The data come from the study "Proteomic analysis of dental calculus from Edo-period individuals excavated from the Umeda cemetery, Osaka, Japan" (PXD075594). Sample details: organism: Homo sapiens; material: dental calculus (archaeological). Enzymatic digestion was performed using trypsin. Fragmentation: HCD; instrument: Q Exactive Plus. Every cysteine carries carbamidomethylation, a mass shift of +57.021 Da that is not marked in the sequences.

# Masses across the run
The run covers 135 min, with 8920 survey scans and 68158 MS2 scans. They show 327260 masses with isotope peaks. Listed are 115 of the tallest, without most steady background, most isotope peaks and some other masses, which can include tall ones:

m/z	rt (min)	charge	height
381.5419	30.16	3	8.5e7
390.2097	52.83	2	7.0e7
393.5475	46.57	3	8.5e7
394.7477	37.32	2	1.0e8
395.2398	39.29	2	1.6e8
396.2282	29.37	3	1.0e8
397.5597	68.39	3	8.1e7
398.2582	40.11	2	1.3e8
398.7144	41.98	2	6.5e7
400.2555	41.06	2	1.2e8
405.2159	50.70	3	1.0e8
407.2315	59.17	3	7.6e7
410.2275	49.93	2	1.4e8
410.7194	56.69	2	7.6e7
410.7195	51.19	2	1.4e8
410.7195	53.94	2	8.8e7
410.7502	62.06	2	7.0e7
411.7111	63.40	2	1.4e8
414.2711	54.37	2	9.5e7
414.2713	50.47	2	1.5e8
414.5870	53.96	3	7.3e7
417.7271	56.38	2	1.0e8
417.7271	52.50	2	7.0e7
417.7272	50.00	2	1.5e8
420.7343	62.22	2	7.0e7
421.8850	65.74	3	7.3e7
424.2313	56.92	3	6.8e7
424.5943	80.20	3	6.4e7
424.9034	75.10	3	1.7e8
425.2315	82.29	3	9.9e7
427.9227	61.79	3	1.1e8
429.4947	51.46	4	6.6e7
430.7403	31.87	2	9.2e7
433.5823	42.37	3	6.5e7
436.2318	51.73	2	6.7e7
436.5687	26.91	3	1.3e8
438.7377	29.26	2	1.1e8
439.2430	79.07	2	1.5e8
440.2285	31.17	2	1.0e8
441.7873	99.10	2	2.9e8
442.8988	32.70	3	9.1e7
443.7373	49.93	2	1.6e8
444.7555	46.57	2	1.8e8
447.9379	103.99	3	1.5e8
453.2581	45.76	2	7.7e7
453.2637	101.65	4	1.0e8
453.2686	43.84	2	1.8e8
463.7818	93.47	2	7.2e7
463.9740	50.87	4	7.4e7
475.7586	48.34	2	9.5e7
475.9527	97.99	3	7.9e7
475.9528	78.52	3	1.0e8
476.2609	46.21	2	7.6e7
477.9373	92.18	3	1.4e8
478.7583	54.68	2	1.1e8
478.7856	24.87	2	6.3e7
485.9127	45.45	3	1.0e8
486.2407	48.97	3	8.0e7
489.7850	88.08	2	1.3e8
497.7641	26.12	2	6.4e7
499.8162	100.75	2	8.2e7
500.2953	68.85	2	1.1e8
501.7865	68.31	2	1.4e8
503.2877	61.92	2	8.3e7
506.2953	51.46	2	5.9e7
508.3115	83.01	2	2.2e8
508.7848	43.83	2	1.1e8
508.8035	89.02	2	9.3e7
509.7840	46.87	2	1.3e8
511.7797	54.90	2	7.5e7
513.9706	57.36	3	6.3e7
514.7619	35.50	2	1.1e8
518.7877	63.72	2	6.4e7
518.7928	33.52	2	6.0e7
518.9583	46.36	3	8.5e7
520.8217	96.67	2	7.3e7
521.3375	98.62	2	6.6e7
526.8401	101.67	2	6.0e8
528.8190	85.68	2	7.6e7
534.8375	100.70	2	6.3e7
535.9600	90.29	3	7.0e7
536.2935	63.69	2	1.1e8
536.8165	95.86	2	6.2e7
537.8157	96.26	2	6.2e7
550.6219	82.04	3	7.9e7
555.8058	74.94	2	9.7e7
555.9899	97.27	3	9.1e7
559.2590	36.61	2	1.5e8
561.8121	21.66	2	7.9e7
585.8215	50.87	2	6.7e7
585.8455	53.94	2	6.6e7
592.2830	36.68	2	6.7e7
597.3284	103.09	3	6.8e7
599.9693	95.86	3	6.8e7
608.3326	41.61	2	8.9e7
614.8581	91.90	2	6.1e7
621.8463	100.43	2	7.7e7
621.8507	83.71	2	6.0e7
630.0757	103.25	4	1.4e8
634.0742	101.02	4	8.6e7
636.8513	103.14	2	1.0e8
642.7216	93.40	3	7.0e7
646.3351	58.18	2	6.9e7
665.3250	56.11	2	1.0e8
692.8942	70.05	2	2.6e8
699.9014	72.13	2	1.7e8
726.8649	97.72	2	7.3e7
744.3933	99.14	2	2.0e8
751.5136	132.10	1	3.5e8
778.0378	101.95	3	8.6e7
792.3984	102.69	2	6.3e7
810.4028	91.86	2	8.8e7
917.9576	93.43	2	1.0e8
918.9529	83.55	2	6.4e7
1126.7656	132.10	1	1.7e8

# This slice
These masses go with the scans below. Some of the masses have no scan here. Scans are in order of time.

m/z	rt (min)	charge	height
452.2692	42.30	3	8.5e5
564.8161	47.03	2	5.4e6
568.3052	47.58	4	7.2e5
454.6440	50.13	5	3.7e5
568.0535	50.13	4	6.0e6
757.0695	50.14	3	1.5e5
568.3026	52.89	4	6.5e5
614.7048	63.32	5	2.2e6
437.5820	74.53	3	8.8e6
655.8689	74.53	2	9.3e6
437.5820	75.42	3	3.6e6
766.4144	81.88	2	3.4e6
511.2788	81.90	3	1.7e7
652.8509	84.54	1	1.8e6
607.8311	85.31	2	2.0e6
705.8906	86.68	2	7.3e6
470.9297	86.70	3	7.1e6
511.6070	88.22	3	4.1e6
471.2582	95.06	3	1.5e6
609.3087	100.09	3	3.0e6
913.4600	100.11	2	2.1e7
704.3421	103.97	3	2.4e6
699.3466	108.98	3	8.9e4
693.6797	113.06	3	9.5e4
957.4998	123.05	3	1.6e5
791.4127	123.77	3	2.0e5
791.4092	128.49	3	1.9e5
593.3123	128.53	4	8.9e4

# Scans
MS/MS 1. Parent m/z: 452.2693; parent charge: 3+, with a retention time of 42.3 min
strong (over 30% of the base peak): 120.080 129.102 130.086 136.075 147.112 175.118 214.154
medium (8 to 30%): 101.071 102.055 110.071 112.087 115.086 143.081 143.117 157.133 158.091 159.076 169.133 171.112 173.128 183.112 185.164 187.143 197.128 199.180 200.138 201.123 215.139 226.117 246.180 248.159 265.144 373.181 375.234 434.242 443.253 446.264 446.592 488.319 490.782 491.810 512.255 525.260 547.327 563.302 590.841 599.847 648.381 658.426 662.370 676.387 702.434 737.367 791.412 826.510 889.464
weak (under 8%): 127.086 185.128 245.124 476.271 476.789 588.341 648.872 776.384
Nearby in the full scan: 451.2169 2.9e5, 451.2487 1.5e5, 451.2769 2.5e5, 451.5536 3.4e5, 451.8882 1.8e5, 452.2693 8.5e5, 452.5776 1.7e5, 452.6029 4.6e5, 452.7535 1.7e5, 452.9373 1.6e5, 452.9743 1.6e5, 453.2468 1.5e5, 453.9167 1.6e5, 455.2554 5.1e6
Matched peaks: 175.118 = y1; 375.234 = y3; 488.319 = y4; 658.426 = y6; 826.510 = y8; 491.810 = y9++; 599.847 = y11++; 373.181 = b3; 265.144 = b4++; 434.242 = b8++; 490.782 = b9++; 547.327 = b10++; 590.841 = b11++; 158.091 = y1-NH3; 245.124 = y2-NH3; 512.255 = b4-NH3; 737.367 = b7-NH3; 446.264 = precursor-H2O+++; 446.592 = precursor-NH3+++; 226.117 = int PAG; 112.087 = imm R-NH3
Peptide: RTDRPAGIILSR
Probability: 0.99

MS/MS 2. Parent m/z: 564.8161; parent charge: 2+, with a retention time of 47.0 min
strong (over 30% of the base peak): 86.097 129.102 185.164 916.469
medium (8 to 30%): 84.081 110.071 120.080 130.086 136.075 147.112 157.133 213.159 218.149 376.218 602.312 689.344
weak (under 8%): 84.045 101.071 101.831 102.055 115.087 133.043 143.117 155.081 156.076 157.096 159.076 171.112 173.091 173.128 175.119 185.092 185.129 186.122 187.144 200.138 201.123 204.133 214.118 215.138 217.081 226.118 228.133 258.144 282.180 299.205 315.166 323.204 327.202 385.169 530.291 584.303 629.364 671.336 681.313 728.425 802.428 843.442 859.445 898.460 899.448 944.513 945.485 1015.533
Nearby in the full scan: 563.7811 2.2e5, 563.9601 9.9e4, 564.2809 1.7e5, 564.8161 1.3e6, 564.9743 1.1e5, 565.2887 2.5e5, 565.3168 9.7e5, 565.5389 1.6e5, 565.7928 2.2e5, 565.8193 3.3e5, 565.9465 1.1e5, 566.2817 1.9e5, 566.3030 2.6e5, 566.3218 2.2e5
Matched peaks: 147.112 = y1; 218.149 = y2; 376.218 = y4; 602.312 = y6; 689.344 = y7; 802.428 = y8; 859.445 = y9; 916.469 = y10; 1015.533 = y11; 213.159 = b2; 327.202 = b4; 129.102 = y1-H2O; 130.086 = y1-NH3; 200.138 = y2-H2O; 201.123 = y2-NH3; 584.303 = y6-H2O; 671.336 = y7-H2O; 898.460 = y10-H2O; 899.448 = y10-NH3; 185.164 = a2; 299.205 = a4; 143.117 = int GL-CO; 155.081 = int TA-H2O; 157.096 = int VG; 159.076 = int GT; 171.112 = int GL; 173.091 = int TA; 185.092 = int SP; 214.118 = int VGG; 228.133 = int GGL; 258.144 = int GLS; 315.166 = int GGLS; 385.169 = int PEGT; 84.045 = imm E-H2O; 84.081 = imm K-NH3; 86.097 = imm L/I; 102.055 = imm E
Peptide: LVGGLSPEGTAK
Probability: 0.99

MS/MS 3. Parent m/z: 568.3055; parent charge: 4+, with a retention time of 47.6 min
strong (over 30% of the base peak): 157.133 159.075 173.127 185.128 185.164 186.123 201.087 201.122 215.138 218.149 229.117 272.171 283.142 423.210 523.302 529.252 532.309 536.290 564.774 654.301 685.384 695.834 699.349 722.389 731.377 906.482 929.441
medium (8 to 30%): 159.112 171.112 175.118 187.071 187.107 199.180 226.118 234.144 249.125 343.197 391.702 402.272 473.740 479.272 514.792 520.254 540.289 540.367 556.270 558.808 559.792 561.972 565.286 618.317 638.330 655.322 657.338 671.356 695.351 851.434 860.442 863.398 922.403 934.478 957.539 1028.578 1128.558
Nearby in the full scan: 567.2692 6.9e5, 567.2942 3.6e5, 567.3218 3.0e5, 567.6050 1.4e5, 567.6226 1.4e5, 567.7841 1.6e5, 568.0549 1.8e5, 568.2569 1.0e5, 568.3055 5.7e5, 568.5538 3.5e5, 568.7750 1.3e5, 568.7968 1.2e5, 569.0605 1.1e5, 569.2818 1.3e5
Matched peaks: 218.149 = y2; 402.272 = y4; 685.384 = y7; 343.197 = y7++; 957.539 = y10; 479.272 = y10++; 1028.578 = y11; 514.792 = y11++; 423.210 = b3; 536.290 = b4; 699.349 = b5; 929.441 = b7; 529.252 = b8++; 1128.558 = b9; 564.774 = b9++; 934.478 = b17++; 201.122 = y2-NH3; 391.702 = b6-H2O++; 520.254 = b8-H2O++; 556.270 = b9-NH3++
Peptide: ERHIYTEQAIASGKPADIAAK at M+1
Probability: 0.99

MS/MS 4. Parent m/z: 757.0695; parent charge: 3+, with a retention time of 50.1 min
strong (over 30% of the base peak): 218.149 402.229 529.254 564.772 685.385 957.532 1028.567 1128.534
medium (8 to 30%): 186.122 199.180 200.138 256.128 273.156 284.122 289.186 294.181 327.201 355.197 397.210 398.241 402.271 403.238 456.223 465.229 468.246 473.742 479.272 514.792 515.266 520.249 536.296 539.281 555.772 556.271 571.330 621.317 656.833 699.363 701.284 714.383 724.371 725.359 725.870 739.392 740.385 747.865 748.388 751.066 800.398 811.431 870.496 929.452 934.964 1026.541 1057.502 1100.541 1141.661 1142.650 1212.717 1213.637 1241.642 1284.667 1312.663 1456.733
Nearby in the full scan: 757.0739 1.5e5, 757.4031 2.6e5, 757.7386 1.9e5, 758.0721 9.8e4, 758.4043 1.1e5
Matched peaks: 218.149 = y2; 289.186 = y3; 402.271 = y4; 685.385 = y7; 870.496 = y9; 957.532 = y10; 479.272 = y10++; 1028.567 = y11; 514.792 = y11++; 1141.661 = y12; 571.330 = y12++; 1212.717 = y13; 536.296 = b4; 699.363 = b5; 800.398 = b6; 929.452 = b7; 465.229 = b7++; 1057.502 = b8; 529.254 = b8++; 1128.534 = b9; 564.772 = b9++; 1241.642 = b10; 621.317 = b10++; 1312.663 = b11; 656.833 = b11++; 1456.733 = b13; 1026.541 = b19++; 200.138 = y2-H2O; 398.241 = y8-H2O++; 456.223 = b7-H2O++; 520.249 = b8-H2O++; 555.772 = b9-H2O++; 556.271 = b9-NH3++; 1100.541 = a9; 1213.637 = a10; 1284.667 = a11; 751.066 = precursor-H2O+++; 186.122 = int GK; 273.156 = int SGK; 284.122 = int PAD; 397.210 = int PADI; 468.246 = int PADIA; 539.281 = int PADIAA
Peptide: ERHIYTEQAIASGKPADIAAK
Probability: 0.98

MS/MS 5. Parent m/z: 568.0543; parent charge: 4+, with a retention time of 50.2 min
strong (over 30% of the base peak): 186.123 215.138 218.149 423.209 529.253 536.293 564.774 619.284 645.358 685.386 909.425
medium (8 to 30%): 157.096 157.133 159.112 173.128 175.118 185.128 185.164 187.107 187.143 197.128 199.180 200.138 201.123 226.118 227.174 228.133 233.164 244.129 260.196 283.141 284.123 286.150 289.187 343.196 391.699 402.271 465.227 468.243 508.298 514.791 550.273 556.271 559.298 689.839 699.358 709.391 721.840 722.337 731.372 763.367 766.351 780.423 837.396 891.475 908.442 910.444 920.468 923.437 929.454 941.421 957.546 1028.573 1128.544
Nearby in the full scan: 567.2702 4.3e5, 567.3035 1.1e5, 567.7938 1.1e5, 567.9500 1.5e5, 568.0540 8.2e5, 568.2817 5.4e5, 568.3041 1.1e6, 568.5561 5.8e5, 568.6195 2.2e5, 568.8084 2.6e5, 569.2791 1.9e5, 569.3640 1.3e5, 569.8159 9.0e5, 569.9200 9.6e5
Same neutral mass as scan 4, at another charge and at about the same time. The peaks in common include scan 4's b9++, y2, y3, y4, y7, y10, y11 and y11++.
Matched peaks: 218.149 = y2; 289.187 = y3; 402.271 = y4; 685.386 = y7; 343.196 = y7++; 957.546 = y10; 1028.573 = y11; 514.791 = y11++; 286.150 = b2; 423.209 = b3; 536.293 = b4; 699.358 = b5; 929.454 = b7; 465.227 = b7++; 529.253 = b8++; 1128.544 = b9; 564.774 = b9++; 200.138 = y2-H2O; 201.123 = y2-NH3; 391.699 = b6-H2O++; 508.298 = a4; 157.133 = int AI-CO; 185.128 = int AI; 186.123 = int GK; 284.123 = int PAD; 468.243 = int PADIA
Peptide: ERHIYTEQAIASGKPADIAAK
Probability: 0.99

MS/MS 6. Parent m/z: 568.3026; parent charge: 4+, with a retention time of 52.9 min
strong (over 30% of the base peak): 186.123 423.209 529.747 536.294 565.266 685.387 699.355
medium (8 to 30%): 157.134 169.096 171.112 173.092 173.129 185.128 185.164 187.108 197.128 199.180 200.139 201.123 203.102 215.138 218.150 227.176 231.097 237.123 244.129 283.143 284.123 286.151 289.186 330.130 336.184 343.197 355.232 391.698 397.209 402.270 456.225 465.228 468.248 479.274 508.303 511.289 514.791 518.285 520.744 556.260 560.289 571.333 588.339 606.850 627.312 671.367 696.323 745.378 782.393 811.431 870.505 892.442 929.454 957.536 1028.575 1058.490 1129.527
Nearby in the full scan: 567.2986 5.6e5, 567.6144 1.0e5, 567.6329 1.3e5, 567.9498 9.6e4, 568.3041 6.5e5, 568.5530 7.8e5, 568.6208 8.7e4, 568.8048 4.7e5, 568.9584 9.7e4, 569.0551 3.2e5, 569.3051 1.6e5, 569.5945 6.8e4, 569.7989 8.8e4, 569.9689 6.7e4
Relative to scan 5, the neutral mass is about 0.99 Da heavier. The peaks in common include that scan's y2, y3, y4, y7, y7++, y10, y11 and y11++. Shifted by that mass, divided by the ion's charge: that scan's b8++ to 529.747, b9 to 1129.527, b9++ to 565.266.
Matched peaks: 218.150 = y2; 289.186 = y3; 402.270 = y4; 588.339 = y6; 685.387 = y7; 343.197 = y7++; 870.505 = y9; 957.536 = y10; 479.274 = y10++; 1028.575 = y11; 514.791 = y11++; 571.333 = y12++; 606.850 = y13++; 671.367 = y14++; 286.151 = b2; 423.209 = b3; 536.294 = b4; 699.355 = b5; 929.454 = b7; 465.228 = b7++; 1058.490 = b8; 529.747 = b8++; 1129.527 = b9; 565.266 = b9++; 200.139 = y2-H2O; 201.123 = y2-NH3; 203.102 = b3-H2O++; 518.285 = b4-H2O; 782.393 = b6-H2O; 391.698 = b6-H2O++; 456.225 = b7-H2O++; 520.744 = b8-H2O++; 556.260 = b9-H2O++; 157.134 = int AI-CO; 169.096 = int PA; 185.128 = int AI; 186.123 = int GK; 231.097 = int TE; 284.123 = int PAD; 330.130 = int EQ[Deamidated]A; 397.209 = int PADI; 468.248 = int PADIA
Peptide: ERHIYTEQ[Deamidated]AIASGKPADIAAK
Probability: 0.99

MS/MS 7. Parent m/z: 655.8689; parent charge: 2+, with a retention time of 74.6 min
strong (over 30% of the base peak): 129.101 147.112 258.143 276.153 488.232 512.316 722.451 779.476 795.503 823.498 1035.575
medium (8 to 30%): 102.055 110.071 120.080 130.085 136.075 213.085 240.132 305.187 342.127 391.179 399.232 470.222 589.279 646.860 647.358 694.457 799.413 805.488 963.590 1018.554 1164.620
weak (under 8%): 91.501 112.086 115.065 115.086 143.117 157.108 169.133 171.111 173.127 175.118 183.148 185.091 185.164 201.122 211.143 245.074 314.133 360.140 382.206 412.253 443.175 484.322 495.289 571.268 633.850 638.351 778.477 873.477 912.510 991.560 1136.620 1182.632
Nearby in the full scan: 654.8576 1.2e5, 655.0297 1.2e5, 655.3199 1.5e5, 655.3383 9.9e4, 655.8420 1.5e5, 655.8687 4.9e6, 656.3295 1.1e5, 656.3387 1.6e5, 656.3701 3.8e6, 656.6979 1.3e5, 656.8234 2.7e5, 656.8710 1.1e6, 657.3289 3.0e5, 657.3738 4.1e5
Matched peaks: 147.112 = y1; 276.153 = y2; 391.179 = y3; 488.232 = y4; 589.279 = y5; 799.413 = y7; 399.232 = b3; 512.316 = b4; 305.187 = b5++; 722.451 = b6; 823.498 = b7; 412.253 = b7++; 1035.575 = b9; 1164.620 = b10; 129.101 = y1-H2O; 130.085 = y1-NH3; 258.143 = y2-H2O; 470.222 = y4-H2O; 571.268 = y5-H2O; 1136.620 = y10-H2O; 382.206 = b3-NH3; 495.289 = b4-NH3; 805.488 = b7-H2O; 1018.554 = b9-NH3; 484.322 = a4; 694.457 = a6; 795.503 = a7; 646.860 = precursor-H2O++; 647.358 = precursor-NH3++; 183.148 = int LP-CO; 185.091 = int PD-CO; 211.143 = int LP; 213.085 = int PD; 245.074 = int DE; 314.133 = int TPD; 342.127 = int PDE; 443.175 = int TPDE; 102.055 = imm E; 112.086 = imm R-NH3
Peptide: RLELPLTPDEK
Probability: 0.99

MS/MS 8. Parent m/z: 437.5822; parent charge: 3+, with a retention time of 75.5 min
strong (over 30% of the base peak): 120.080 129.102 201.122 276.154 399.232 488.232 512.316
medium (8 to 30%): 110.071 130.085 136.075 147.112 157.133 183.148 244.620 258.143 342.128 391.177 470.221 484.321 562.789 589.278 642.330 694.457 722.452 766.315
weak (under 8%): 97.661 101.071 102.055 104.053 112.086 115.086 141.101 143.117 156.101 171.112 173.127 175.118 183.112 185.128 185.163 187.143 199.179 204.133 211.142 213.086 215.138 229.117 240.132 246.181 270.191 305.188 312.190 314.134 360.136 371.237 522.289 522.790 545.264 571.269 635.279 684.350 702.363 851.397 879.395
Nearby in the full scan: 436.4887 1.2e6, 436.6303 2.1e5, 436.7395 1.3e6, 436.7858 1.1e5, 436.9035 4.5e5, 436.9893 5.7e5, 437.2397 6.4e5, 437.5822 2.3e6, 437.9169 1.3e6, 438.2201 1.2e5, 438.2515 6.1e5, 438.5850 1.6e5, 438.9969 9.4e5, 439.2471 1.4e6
The same neutral mass as scan 7, in a different charge state. Recurring here: that scan's b4, b5++, b6, y1, y2, y3, y4 and y5.
Matched peaks: 147.112 = y1; 276.154 = y2; 391.177 = y3; 488.232 = y4; 244.620 = y4++; 589.278 = y5; 702.363 = y6; 270.191 = b2; 399.232 = b3; 512.316 = b4; 305.188 = b5++; 722.452 = b6; 129.102 = y1-H2O; 130.085 = y1-NH3; 258.143 = y2-H2O; 470.221 = y4-H2O; 571.269 = y5-H2O; 684.350 = y6-H2O; 371.237 = a3; 484.321 = a4; 694.457 = a6; 183.148 = int LP-CO; 187.143 = int LT-CO; 211.142 = int LP; 213.086 = int PD; 215.138 = int LT; 312.190 = int PLT; 314.134 = int TPD; 342.128 = int PDE; 102.055 = imm E; 112.086 = imm R-NH3
Peptide: RLELPLTPDEK
Probability: 0.99

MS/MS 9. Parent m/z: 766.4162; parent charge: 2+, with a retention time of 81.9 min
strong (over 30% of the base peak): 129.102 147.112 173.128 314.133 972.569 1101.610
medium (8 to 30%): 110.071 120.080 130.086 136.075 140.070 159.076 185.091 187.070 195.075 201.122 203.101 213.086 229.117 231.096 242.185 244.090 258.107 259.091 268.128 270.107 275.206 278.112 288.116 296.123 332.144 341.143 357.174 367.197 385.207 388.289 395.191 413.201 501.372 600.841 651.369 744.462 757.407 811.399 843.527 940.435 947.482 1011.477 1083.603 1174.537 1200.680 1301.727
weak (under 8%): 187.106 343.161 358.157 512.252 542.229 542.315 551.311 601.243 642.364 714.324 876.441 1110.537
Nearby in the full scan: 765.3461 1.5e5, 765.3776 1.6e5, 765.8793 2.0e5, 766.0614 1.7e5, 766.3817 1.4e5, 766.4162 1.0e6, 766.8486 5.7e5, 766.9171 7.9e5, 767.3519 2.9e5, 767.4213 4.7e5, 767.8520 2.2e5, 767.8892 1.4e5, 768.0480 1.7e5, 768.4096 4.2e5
Matched peaks: 147.112 = y1; 275.206 = y2; 388.289 = y3; 501.372 = y4; 744.462 = y6; 843.527 = y7; 972.569 = y8; 1101.610 = y9; 551.311 = y9++; 1200.680 = y10; 600.841 = y10++; 1301.727 = y11; 651.369 = y11++; 231.096 = b2; 332.144 = b3; 129.102 = y1-H2O; 130.086 = y1-NH3; 1083.603 = y9-H2O; 642.364 = y11-H2O++; 213.086 = b2-H2O; 314.133 = b3-H2O; 413.201 = b4-H2O; 203.101 = a2; 757.407 = precursor-H2O++; 173.128 = int TV-CO; 201.122 = int TV; 229.117 = int VE; 242.185 = int LK; 244.090 = int NE; 259.091 = int EE; 343.161 = int EVN; 357.174 = int NEI; 358.157 = int VEE
Peptide: ETTVEEVNEILKK
Probability: 0.99

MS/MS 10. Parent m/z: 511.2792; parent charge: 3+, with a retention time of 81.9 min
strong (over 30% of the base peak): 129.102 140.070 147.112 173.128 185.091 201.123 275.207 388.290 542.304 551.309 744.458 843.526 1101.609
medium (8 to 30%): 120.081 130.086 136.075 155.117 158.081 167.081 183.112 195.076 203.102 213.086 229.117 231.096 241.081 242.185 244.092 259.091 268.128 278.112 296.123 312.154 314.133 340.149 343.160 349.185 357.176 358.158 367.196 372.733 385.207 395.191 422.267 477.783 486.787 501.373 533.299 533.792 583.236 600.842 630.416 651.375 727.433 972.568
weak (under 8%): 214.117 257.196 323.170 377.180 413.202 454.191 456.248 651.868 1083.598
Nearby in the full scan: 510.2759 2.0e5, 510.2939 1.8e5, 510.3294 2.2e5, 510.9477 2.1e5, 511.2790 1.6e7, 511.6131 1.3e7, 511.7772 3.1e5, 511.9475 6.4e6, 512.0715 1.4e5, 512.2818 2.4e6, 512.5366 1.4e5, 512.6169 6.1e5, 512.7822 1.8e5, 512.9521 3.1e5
The same neutral mass as scan 9, in a different charge state and at about the same time. Recurring here: that scan's y3, y4, y6, y7, y8, y9, y9++ and y10++.
Matched peaks: 147.112 = y1; 275.207 = y2; 388.290 = y3; 501.373 = y4; 630.416 = y5; 744.458 = y6; 372.733 = y6++; 843.526 = y7; 422.267 = y7++; 972.568 = y8; 486.787 = y8++; 1101.609 = y9; 551.309 = y9++; 600.842 = y10++; 231.096 = b2; 129.102 = y1-H2O; 130.086 = y1-NH3; 257.196 = y2-H2O; 727.433 = y6-NH3; 477.783 = y8-H2O++; 1083.598 = y9-H2O; 542.304 = y9-H2O++; 213.086 = b2-H2O; 314.133 = b3-H2O; 413.202 = b4-H2O; 203.102 = a2; 173.128 = int TV-CO; 183.112 = int TV-H2O; 201.123 = int TV; 214.117 = int VN; 229.117 = int VE; 241.081 = int EE-H2O; 242.185 = int LK; 244.092 = int NE; 259.091 = int EE; 340.149 = int VEE-H2O; 343.160 = int EVN; 357.176 = int NEI; 358.158 = int VEE
Peptide: ETTVEEVNEILKK
Probability: 0.99

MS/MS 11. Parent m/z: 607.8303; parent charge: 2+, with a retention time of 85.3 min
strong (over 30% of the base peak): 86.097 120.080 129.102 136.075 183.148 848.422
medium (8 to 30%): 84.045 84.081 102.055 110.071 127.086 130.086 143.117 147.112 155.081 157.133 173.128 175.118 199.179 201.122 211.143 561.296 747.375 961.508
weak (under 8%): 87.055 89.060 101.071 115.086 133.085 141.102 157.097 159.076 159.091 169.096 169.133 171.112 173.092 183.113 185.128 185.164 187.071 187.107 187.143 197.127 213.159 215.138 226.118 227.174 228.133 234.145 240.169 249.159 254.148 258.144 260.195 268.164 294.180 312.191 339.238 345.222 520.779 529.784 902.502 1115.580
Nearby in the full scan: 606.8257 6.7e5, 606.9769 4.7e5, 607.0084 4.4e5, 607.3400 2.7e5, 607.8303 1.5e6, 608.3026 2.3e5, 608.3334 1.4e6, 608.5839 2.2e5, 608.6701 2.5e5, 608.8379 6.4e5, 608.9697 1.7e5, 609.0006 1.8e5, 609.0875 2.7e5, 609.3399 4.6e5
Matched peaks: 175.118 = y1; 345.222 = y3; 561.296 = y5; 747.375 = y6; 848.422 = y7; 961.508 = y8; 529.784 = y9++; 1115.580 = y10; 157.097 = b2; 254.148 = b3; 520.779 = y9-H2O++; 129.102 = a2; 268.164 = int GPI; 294.180 = int PIT-H2O; 312.191 = int PIT; 84.045 = imm E-H2O; 86.097 = imm L/I; 102.055 = imm E; 159.091 = imm W
Peptide: VGPITWSEGIR
Probability: 0.99

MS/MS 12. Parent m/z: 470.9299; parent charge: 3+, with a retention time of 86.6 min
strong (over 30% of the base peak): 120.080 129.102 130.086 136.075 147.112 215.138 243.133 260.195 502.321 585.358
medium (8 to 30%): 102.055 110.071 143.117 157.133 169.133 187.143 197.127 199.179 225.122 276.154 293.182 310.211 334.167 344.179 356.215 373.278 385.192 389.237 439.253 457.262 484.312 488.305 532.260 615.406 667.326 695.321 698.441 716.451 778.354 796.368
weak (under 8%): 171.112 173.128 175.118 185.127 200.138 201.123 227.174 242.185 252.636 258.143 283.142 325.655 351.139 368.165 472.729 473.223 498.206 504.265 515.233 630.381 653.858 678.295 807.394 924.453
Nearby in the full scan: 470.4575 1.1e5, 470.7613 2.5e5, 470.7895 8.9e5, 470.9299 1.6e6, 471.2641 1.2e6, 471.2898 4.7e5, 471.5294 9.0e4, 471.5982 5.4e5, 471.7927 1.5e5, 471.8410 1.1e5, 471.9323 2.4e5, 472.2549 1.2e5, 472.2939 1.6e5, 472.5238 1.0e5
Matched peaks: 147.112 = y1; 260.195 = y2; 373.278 = y3; 187.143 = y3++; 502.321 = y4; 615.406 = y5; 716.451 = y6; 385.192 = b3; 532.260 = b4; 695.321 = b5; 796.368 = b6; 129.102 = y1-H2O; 130.086 = y1-NH3; 242.185 = y2-H2O; 484.312 = y4-H2O; 698.441 = y6-H2O; 368.165 = b3-NH3; 515.233 = b4-NH3; 678.295 = b5-NH3; 778.354 = b6-H2O; 504.265 = a4; 667.326 = a5; 197.127 = int TI-H2O; 199.179 = int IL-CO; 215.138 = int TI; 225.122 = int IE-H2O; 227.174 = int IL; 243.133 = int IE; 344.179 = int TIE; 356.215 = int IEI; 457.262 = int TIEI; 102.055 = imm E; 120.080 = imm F; 136.075 = imm Y
Peptide: NNRFYTIEILK
Probability: 0.99

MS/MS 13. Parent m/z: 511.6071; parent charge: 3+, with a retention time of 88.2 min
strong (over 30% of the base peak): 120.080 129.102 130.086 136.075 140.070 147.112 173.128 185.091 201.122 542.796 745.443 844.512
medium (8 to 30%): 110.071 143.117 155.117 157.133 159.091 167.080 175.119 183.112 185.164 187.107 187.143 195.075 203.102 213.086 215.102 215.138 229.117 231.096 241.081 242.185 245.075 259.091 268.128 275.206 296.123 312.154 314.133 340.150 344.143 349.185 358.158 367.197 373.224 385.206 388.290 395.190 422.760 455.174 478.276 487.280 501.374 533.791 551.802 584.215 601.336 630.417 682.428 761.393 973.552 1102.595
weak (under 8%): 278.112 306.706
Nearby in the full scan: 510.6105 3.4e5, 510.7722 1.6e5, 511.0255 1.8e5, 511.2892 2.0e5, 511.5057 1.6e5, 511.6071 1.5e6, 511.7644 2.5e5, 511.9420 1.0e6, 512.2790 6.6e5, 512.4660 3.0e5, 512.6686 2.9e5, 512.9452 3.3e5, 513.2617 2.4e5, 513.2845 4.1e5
Relative to scan 9, the neutral mass is about 0.98 Da heavier. Shared peaks include scan 9's b2, y1, y2, y3 and y4. Shifted by that mass, divided by the ion's charge: that scan's y6 to 745.443, y7 to 844.512, y8 to 973.552, y9 to 1102.595, y9++ to 551.802.
Matched peaks: 147.112 = y1; 275.206 = y2; 388.290 = y3; 501.374 = y4; 630.417 = y5; 745.443 = y6; 373.224 = y6++; 844.512 = y7; 422.760 = y7++; 973.552 = y8; 487.280 = y8++; 1102.595 = y9; 551.802 = y9++; 601.336 = y10++; 231.096 = b2; 129.102 = y1-H2O; 130.086 = y1-NH3; 306.706 = y5-H2O++; 478.276 = y8-H2O++; 542.796 = y9-H2O++; 213.086 = b2-H2O; 314.133 = b3-H2O; 203.102 = a2; 340.150 = int VEE-H2O; 344.143 = int EVN[Deamidated]; 358.158 = int VEE
Peptide: ETTVEEVN[Deamidated]EILKK
Probability: 0.99

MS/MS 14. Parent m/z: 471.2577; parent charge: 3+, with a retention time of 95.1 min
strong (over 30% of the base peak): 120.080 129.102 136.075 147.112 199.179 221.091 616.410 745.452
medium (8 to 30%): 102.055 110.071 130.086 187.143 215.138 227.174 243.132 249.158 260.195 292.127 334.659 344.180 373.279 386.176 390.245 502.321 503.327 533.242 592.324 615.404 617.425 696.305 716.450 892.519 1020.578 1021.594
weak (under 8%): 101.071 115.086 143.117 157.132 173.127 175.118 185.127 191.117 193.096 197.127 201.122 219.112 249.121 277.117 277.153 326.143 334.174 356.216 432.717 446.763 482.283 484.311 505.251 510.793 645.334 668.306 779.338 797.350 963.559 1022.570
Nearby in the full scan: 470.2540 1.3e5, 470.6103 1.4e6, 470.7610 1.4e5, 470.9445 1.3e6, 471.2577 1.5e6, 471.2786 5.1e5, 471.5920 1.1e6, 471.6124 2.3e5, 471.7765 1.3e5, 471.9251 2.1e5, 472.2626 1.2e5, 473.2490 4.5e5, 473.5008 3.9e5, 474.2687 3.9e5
Compared with scan 12, the neutral mass is about 0.98 Da heavier. Shared peaks include that scan's y1, y2, y3, y3++, y4, y5 and y6. Moved by the same mass: that scan's b3 to 386.176, b4 to 533.242, b5 to 696.305, b6 to 797.350.
Matched peaks: 147.112 = y1; 260.195 = y2; 373.279 = y3; 187.143 = y3++; 502.321 = y4; 615.404 = y5; 716.450 = y6; 386.176 = b3; 533.242 = b4; 696.305 = b5; 797.350 = b6; 129.102 = y1-H2O; 130.086 = y1-NH3; 484.311 = y4-H2O; 779.338 = b6-H2O; 505.251 = a4; 344.180 = int TIE; 356.216 = int IEI; 102.055 = imm E; 120.080 = imm F; 136.075 = imm Y
Peptide: N[Deamidated]NRFYTIEILK
Probability: 0.65
Other possibilities: NN[Deamidated]RFYTIEILK (0.30)

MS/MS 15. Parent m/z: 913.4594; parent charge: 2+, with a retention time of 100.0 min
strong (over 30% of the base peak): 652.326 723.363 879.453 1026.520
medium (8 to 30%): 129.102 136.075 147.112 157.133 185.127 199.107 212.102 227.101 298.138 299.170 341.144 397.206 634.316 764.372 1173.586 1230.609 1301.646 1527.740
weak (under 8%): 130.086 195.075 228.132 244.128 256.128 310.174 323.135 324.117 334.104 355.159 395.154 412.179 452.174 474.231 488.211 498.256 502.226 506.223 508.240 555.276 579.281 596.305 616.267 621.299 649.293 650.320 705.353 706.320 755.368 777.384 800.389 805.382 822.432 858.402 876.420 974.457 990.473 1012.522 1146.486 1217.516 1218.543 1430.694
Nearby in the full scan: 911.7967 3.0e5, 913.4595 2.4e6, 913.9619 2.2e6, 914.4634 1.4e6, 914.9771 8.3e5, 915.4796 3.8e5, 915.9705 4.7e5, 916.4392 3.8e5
Matched peaks: 147.112 = y1; 310.174 = y2; 397.206 = y3; 498.256 = y4; 555.276 = y5; 652.326 = y6; 723.363 = y7; 822.432 = y8; 879.453 = y9; 1026.520 = y10; 1173.586 = y11; 1230.609 = y12; 1301.646 = y13; 1430.694 = y14; 1527.740 = y15; 764.372 = y15++; 185.127 = b2; 299.170 = b3; 596.305 = b6; 800.389 = b8; 129.102 = y1-H2O; 130.086 = y1-NH3; 634.316 = y6-H2O; 705.353 = y7-H2O; 755.368 = y15-H2O++; 508.240 = b5-NH3; 157.133 = a2; 199.107 = int PE-CO; 212.102 = int NP; 227.101 = int PE; 228.132 = int IN; 256.128 = int PGT; 298.138 = int PEA; 323.135 = int NPE-H2O; 341.144 = int NPE; 355.159 = int PEAG; 412.179 = int NPEA; 502.226 = int PEAGF; 506.223 = int PGTSY; 649.293 = int PEAGFF; 136.075 = imm Y
Peptide: AINPEAGFFGVAPGTSYK
Probability: 0.99

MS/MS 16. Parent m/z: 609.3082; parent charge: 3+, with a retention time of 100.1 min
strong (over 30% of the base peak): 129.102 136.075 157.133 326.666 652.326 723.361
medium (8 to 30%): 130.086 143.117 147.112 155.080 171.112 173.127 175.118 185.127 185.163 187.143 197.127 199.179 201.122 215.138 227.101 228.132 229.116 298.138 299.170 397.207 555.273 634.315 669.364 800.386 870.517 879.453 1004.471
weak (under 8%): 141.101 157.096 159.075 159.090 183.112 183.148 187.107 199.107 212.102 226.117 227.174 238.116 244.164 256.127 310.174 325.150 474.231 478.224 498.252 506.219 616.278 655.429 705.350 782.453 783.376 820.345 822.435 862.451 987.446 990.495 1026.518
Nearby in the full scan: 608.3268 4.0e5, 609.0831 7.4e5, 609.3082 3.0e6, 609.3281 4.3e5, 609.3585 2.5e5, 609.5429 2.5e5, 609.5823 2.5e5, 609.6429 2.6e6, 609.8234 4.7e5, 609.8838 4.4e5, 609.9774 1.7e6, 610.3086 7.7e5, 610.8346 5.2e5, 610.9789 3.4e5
Same neutral mass as scan 15, at another charge and at about the same time. Recurring here: scan 15's y3, y4, y5, y6, y7, y8, y9 and y10.
Matched peaks: 147.112 = y1; 310.174 = y2; 397.207 = y3; 199.107 = y3++; 498.252 = y4; 555.273 = y5; 652.326 = y6; 326.666 = y6++; 723.361 = y7; 822.435 = y8; 879.453 = y9; 1026.518 = y10; 185.127 = b2; 299.170 = b3; 800.386 = b8; 1004.471 = b10; 129.102 = y1-H2O; 130.086 = y1-NH3; 634.315 = y6-H2O; 705.350 = y7-H2O; 987.446 = b10-NH3; 157.133 = a2; 143.117 = int VA-CO; 155.080 = int PG; 157.096 = int GV; 159.075 = int GT; 171.112 = int VA; 212.102 = int NP; 226.117 = int APG; 227.101 = int PE; 228.132 = int IN; 238.116 = int PGT-H2O; 256.127 = int PGT; 298.138 = int PEA; 506.219 = int PGTSY; 136.075 = imm Y
Peptide: AINPEAGFFGVAPGTSYK
Probability: 0.99

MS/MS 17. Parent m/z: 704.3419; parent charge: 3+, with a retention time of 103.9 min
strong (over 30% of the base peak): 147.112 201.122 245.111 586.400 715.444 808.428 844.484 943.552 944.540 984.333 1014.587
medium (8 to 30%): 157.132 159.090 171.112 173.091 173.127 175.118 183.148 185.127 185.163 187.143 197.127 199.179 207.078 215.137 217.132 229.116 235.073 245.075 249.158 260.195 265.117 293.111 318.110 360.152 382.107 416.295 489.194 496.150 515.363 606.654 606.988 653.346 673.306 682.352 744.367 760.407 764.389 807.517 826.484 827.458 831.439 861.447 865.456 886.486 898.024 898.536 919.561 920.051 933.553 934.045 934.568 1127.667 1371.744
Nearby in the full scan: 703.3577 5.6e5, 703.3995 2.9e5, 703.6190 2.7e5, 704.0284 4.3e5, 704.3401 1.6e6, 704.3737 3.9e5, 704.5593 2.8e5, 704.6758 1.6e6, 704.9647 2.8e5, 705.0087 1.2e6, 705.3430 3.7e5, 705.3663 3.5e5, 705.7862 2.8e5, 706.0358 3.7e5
Matched peaks: 147.112 = y1; 260.195 = y2; 416.295 = y3; 515.363 = y4; 586.400 = y5; 715.444 = y6; 844.484 = y7; 943.552 = y8; 1014.587 = y9; 1127.667 = y10; 1371.744 = y12; 808.428 = y14++; 865.456 = y15++; 235.073 = b2; 382.107 = b3; 496.150 = b4; 984.333 = b8; 827.458 = y7-NH3; 318.110 = b3-CH4SO; 207.078 = a2; 157.132 = int IA-CO; 171.112 = int AV; 185.127 = int IA; 201.122 = int VE-CO; 229.116 = int VE; 245.075 = int DE; 360.152 = int PFD; 489.194 = int PFDE
Peptide: M[Oxidation]SM[Oxidation]NPFDEIAVEEAVRLK
Probability: 0.99

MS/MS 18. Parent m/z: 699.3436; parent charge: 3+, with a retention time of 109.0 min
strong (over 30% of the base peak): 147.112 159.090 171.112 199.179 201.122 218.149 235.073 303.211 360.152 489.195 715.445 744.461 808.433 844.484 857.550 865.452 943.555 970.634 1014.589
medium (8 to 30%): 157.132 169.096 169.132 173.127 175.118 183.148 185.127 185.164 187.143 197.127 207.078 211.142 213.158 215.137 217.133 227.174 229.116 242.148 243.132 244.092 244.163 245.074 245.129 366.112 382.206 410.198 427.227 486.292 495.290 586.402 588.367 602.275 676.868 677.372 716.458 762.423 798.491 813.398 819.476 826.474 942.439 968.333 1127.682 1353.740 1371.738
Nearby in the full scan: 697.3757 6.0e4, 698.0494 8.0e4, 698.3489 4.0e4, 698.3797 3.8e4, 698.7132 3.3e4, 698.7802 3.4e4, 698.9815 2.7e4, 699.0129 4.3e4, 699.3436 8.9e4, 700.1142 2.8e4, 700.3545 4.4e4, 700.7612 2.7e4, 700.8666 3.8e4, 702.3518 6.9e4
Matched peaks: 147.112 = y1; 586.402 = y5; 715.445 = y6; 844.484 = y7; 943.555 = y8; 1014.589 = y9; 1127.682 = y10; 1371.738 = y12; 808.433 = y14++; 865.452 = y15++; 235.073 = b2; 366.112 = b3; 968.333 = b8; 826.474 = y7-H2O; 1353.740 = y12-H2O; 677.372 = y12-H2O++; 207.078 = a2; 360.152 = int PFD; 489.195 = int PFDE; 602.275 = int PFDEI
Peptide: M[Oxidation]SMNPFDEIAVEEAVRLK at M+1
Probability: 0.95

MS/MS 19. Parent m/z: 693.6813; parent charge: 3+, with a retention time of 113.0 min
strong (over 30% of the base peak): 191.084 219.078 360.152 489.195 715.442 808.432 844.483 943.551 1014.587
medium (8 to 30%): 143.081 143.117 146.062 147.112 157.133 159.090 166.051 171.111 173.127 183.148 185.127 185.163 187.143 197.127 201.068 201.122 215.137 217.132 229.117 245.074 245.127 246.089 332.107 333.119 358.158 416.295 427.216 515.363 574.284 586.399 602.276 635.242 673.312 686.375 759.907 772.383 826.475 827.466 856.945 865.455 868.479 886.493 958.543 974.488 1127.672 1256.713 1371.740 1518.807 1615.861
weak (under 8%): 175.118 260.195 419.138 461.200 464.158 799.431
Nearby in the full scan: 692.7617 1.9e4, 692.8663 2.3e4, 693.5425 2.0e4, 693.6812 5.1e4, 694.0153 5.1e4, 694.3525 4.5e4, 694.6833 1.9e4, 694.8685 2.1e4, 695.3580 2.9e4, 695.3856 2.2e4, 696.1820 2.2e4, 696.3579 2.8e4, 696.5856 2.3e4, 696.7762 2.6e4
Relative to scan 17, this peptide measures about 31.98 Da lighter. The peaks in common include that scan's y6, y7, y8, y9, y10, y12, y14++ and y15++. Moved by the same mass: that scan's b4 to 464.158.
Matched peaks: 147.112 = y1; 260.195 = y2; 416.295 = y3; 515.363 = y4; 586.399 = y5; 715.442 = y6; 844.483 = y7; 943.551 = y8; 1014.587 = y9; 1127.672 = y10; 1256.713 = y11; 1371.740 = y12; 686.375 = y12++; 1518.807 = y13; 759.907 = y13++; 1615.861 = y14; 808.432 = y14++; 865.455 = y15++; 974.488 = y17++; 219.078 = b2; 464.158 = b4; 826.475 = y7-H2O; 799.431 = y14-H2O++; 856.945 = y15-NH3++; 201.068 = b2-H2O; 332.107 = b3-H2O; 191.084 = a2; 143.117 = int AV-CO; 157.133 = int IA-CO; 171.111 = int AV; 185.127 = int IA; 201.122 = int VE-CO; 217.132 = int PF-CO; 229.117 = int VE; 245.074 = int DE; 245.127 = int PF; 246.089 = int MN; 333.119 = int SMN; 358.158 = int DEI; 360.152 = int PFD; 489.195 = int PFDE; 602.276 = int PFDEI; 673.312 = int PFDEIA
Peptide: MSMNPFDEIAVEEAVRLK
Probability: 0.99

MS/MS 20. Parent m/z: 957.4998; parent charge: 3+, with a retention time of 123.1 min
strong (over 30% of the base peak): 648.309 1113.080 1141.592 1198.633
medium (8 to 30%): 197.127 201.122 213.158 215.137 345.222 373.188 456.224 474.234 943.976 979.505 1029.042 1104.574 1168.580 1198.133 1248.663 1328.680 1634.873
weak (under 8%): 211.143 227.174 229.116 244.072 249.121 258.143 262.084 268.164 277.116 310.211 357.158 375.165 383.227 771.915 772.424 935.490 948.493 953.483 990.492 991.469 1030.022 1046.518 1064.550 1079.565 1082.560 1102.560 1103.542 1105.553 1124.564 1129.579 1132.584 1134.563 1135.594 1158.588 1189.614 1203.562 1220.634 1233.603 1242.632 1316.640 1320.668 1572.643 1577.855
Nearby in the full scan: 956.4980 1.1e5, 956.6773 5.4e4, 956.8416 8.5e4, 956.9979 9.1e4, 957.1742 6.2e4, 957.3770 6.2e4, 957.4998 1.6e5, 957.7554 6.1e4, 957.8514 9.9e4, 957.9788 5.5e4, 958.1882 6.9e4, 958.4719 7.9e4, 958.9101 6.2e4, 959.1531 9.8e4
Matched peaks: 345.222 = y3; 648.309 = y6; 1103.542 = y10; 771.915 = y14++; 943.976 = y17++; 979.505 = y18++; 1029.042 = y19++; 1064.550 = y20++; 1113.080 = y21++; 1141.592 = y22++; 1198.133 = y23++; 1248.663 = y24++; 1328.680 = y25++; 213.158 = b2; 373.188 = b3; 474.234 = b4; 1104.574 = y21-NH3++; 1132.584 = y22-H2O++; 1189.614 = y23-NH3++; 456.224 = b4-H2O; 197.127 = int TL-H2O; 215.137 = int TL; 227.174 = int IL; 244.072 = int CT-H2O; 258.143 = int VAS; 262.084 = int CT; 268.164 = int LGP; 357.158 = int CTL-H2O; 375.165 = int CTL; 1198.633 = y23++ 13C
Peptide: IVCTLGPAVASQEGILRLVQDGMDVAR at M+2
Probability: 0.90

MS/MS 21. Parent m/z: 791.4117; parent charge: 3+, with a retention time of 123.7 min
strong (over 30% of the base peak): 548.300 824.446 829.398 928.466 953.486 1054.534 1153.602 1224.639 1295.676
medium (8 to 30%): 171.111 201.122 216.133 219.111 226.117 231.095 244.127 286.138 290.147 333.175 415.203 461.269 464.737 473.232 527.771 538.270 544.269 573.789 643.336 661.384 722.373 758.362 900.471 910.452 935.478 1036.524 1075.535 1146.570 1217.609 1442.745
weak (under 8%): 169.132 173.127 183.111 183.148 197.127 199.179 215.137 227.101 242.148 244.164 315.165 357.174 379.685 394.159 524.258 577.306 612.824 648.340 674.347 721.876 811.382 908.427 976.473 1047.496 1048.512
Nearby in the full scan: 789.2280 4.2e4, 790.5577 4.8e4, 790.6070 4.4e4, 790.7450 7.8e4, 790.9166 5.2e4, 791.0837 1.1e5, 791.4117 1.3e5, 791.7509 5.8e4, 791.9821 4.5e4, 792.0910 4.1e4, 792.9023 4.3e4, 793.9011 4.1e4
Matched peaks: 333.175 = y3; 461.269 = y4; 548.300 = y5; 661.384 = y6; 824.446 = y7; 953.486 = y8; 1054.534 = y9; 527.771 = y9++; 1153.602 = y10; 577.306 = y10++; 1224.639 = y11; 612.824 = y11++; 1295.676 = y12; 648.340 = y12++; 1442.745 = y13; 721.876 = y13++; 244.127 = b2; 473.232 = b5; 544.269 = b6; 643.336 = b7; 758.362 = b8; 379.685 = b8++; 829.398 = b9; 415.203 = b9++; 928.466 = b10; 464.737 = b10++; 1075.535 = b11; 538.270 = b11++; 1146.570 = b12; 573.789 = b12++; 1217.609 = b13; 315.165 = y3-H2O; 935.478 = y8-H2O; 1036.524 = y9-H2O; 226.117 = b2-H2O; 227.101 = b2-NH3; 811.382 = b9-H2O; 910.452 = b10-H2O; 216.133 = a2; 900.471 = a10; 171.111 = int AV; 173.127 = int VT-CO; 183.111 = int VT-H2O; 201.122 = int VT; 219.111 = int FA; 231.095 = int TE; 242.148 = int AAV; 286.138 = int AVD; 290.147 = int FAA; 357.174 = int AAVD; 394.159 = int TEY; 722.373 = y13++ 13C
Peptide: KDSAAAVDAVFAAVTEYLSKGEK at M+2
Probability: 0.99

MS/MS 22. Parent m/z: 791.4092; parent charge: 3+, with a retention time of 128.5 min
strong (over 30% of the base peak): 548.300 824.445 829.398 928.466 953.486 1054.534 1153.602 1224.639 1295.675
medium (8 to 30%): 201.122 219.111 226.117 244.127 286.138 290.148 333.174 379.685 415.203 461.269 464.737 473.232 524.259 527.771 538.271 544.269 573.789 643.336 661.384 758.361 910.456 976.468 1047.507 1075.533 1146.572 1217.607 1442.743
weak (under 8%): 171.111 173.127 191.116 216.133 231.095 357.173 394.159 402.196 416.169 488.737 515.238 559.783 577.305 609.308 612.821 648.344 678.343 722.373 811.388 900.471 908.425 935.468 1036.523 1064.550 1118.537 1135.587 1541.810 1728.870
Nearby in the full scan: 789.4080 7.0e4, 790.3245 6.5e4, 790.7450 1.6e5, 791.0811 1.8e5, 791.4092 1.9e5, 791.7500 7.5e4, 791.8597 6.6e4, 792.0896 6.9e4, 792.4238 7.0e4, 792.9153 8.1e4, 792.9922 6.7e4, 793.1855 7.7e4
Matched peaks: 333.174 = y3; 461.269 = y4; 548.300 = y5; 661.384 = y6; 824.445 = y7; 953.486 = y8; 1054.534 = y9; 527.771 = y9++; 1153.602 = y10; 577.305 = y10++; 1224.639 = y11; 612.821 = y11++; 1295.675 = y12; 648.344 = y12++; 1442.743 = y13; 1541.810 = y14; 244.127 = b2; 402.196 = b4; 473.232 = b5; 544.269 = b6; 643.336 = b7; 758.361 = b8; 379.685 = b8++; 829.398 = b9; 415.203 = b9++; 928.466 = b10; 464.737 = b10++; 1075.533 = b11; 538.271 = b11++; 1146.572 = b12; 573.789 = b12++; 1217.607 = b13; 609.308 = b13++; 935.468 = y8-H2O; 1036.523 = y9-H2O; 1135.587 = y10-H2O; 226.117 = b2-H2O; 811.388 = b9-H2O; 910.456 = b10-H2O; 216.133 = a2; 900.471 = a10; 171.111 = int AV; 173.127 = int VT-CO; 191.116 = int FA-CO; 201.122 = int VT; 219.111 = int FA; 231.095 = int TE; 286.138 = int AVD; 290.148 = int FAA; 357.173 = int AAVD; 394.159 = int TEY
Peptide: KDSAAAVDAVFAAVTEYLSKGEK at M+2
Probability: 0.99

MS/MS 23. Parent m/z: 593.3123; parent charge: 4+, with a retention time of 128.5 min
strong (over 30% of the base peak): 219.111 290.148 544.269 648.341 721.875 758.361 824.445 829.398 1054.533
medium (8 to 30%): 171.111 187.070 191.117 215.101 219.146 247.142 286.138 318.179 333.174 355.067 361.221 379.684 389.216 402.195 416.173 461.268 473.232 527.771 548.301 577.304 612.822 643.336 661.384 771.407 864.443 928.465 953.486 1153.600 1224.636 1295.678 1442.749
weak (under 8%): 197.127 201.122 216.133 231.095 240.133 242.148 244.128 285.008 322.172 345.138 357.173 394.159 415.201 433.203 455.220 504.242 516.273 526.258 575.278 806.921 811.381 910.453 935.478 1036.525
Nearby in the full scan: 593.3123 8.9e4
Matched peaks: 333.174 = y3; 461.268 = y4; 548.301 = y5; 661.384 = y6; 824.445 = y7; 953.486 = y8; 1054.533 = y9; 527.771 = y9++; 1153.600 = y10; 577.304 = y10++; 1224.636 = y11; 612.822 = y11++; 1295.678 = y12; 648.341 = y12++; 1442.749 = y13; 721.875 = y13++; 771.407 = y14++; 806.921 = y15++; 864.443 = y16++; 244.128 = b2; 402.195 = b4; 473.232 = b5; 544.269 = b6; 643.336 = b7; 322.172 = b7++; 758.361 = b8; 379.684 = b8++; 829.398 = b9; 415.201 = b9++; 928.465 = b10; 935.478 = y8-H2O; 1036.525 = y9-H2O; 455.220 = b5-H2O; 526.258 = b6-H2O; 811.381 = b9-H2O; 910.453 = b10-H2O; 216.133 = a2; 516.273 = a6; 171.111 = int AV; 187.070 = int DA; 191.117 = int FA-CO; 201.122 = int VT; 215.101 = int VD; 219.111 = int FA; 219.146 = int VF-CO; 231.095 = int TE; 242.148 = int AAV; 247.142 = int VF; 286.138 = int AVD; 290.148 = int FAA; 318.179 = int AVF; 345.138 = int DSAA; 357.173 = int AAVD; 389.216 = int AVFA; 394.159 = int TEY; 433.203 = int DAVF
Peptide: KDSAAAVDAVFAAVTEYLSKGEK
Probability: 0.99

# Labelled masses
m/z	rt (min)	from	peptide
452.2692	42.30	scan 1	RTDRPAGIILSR
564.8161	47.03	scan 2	LVGGLSPEGTAK
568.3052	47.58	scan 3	ERHIYTEQAIASGKPADIAAK at M+1
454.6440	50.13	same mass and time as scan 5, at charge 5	ERHIYTEQAIASGKPADIAAK
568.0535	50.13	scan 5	ERHIYTEQAIASGKPADIAAK
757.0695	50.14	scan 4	ERHIYTEQAIASGKPADIAAK
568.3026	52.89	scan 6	ERHIYTEQ[Deamidated]AIASGKPADIAAK
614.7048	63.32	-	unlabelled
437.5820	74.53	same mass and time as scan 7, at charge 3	RLELPLTPDEK
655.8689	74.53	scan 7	RLELPLTPDEK
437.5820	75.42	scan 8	RLELPLTPDEK
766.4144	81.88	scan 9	ETTVEEVNEILKK
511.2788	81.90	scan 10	ETTVEEVNEILKK
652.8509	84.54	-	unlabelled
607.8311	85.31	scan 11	VGPITWSEGIR
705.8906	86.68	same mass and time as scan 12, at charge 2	NNRFYTIEILK
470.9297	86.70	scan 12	NNRFYTIEILK
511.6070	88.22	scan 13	ETTVEEVN[Deamidated]EILKK
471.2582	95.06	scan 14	N[Deamidated]NRFYTIEILK (site uncertain)
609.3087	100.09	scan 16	AINPEAGFFGVAPGTSYK
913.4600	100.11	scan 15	AINPEAGFFGVAPGTSYK
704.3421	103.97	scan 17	M[Oxidation]SM[Oxidation]NPFDEIAVEEAVRLK
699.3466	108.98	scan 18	M[Oxidation]SMNPFDEIAVEEAVRLK at M+1
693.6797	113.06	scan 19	MSMNPFDEIAVEEAVRLK
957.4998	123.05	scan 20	IVCTLGPAVASQEGILRLVQDGMDVAR at M+2
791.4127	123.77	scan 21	KDSAAAVDAVFAAVTEYLSKGEK at M+2
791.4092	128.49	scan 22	KDSAAAVDAVFAAVTEYLSKGEK at M+2
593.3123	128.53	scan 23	KDSAAAVDAVFAAVTEYLSKGEK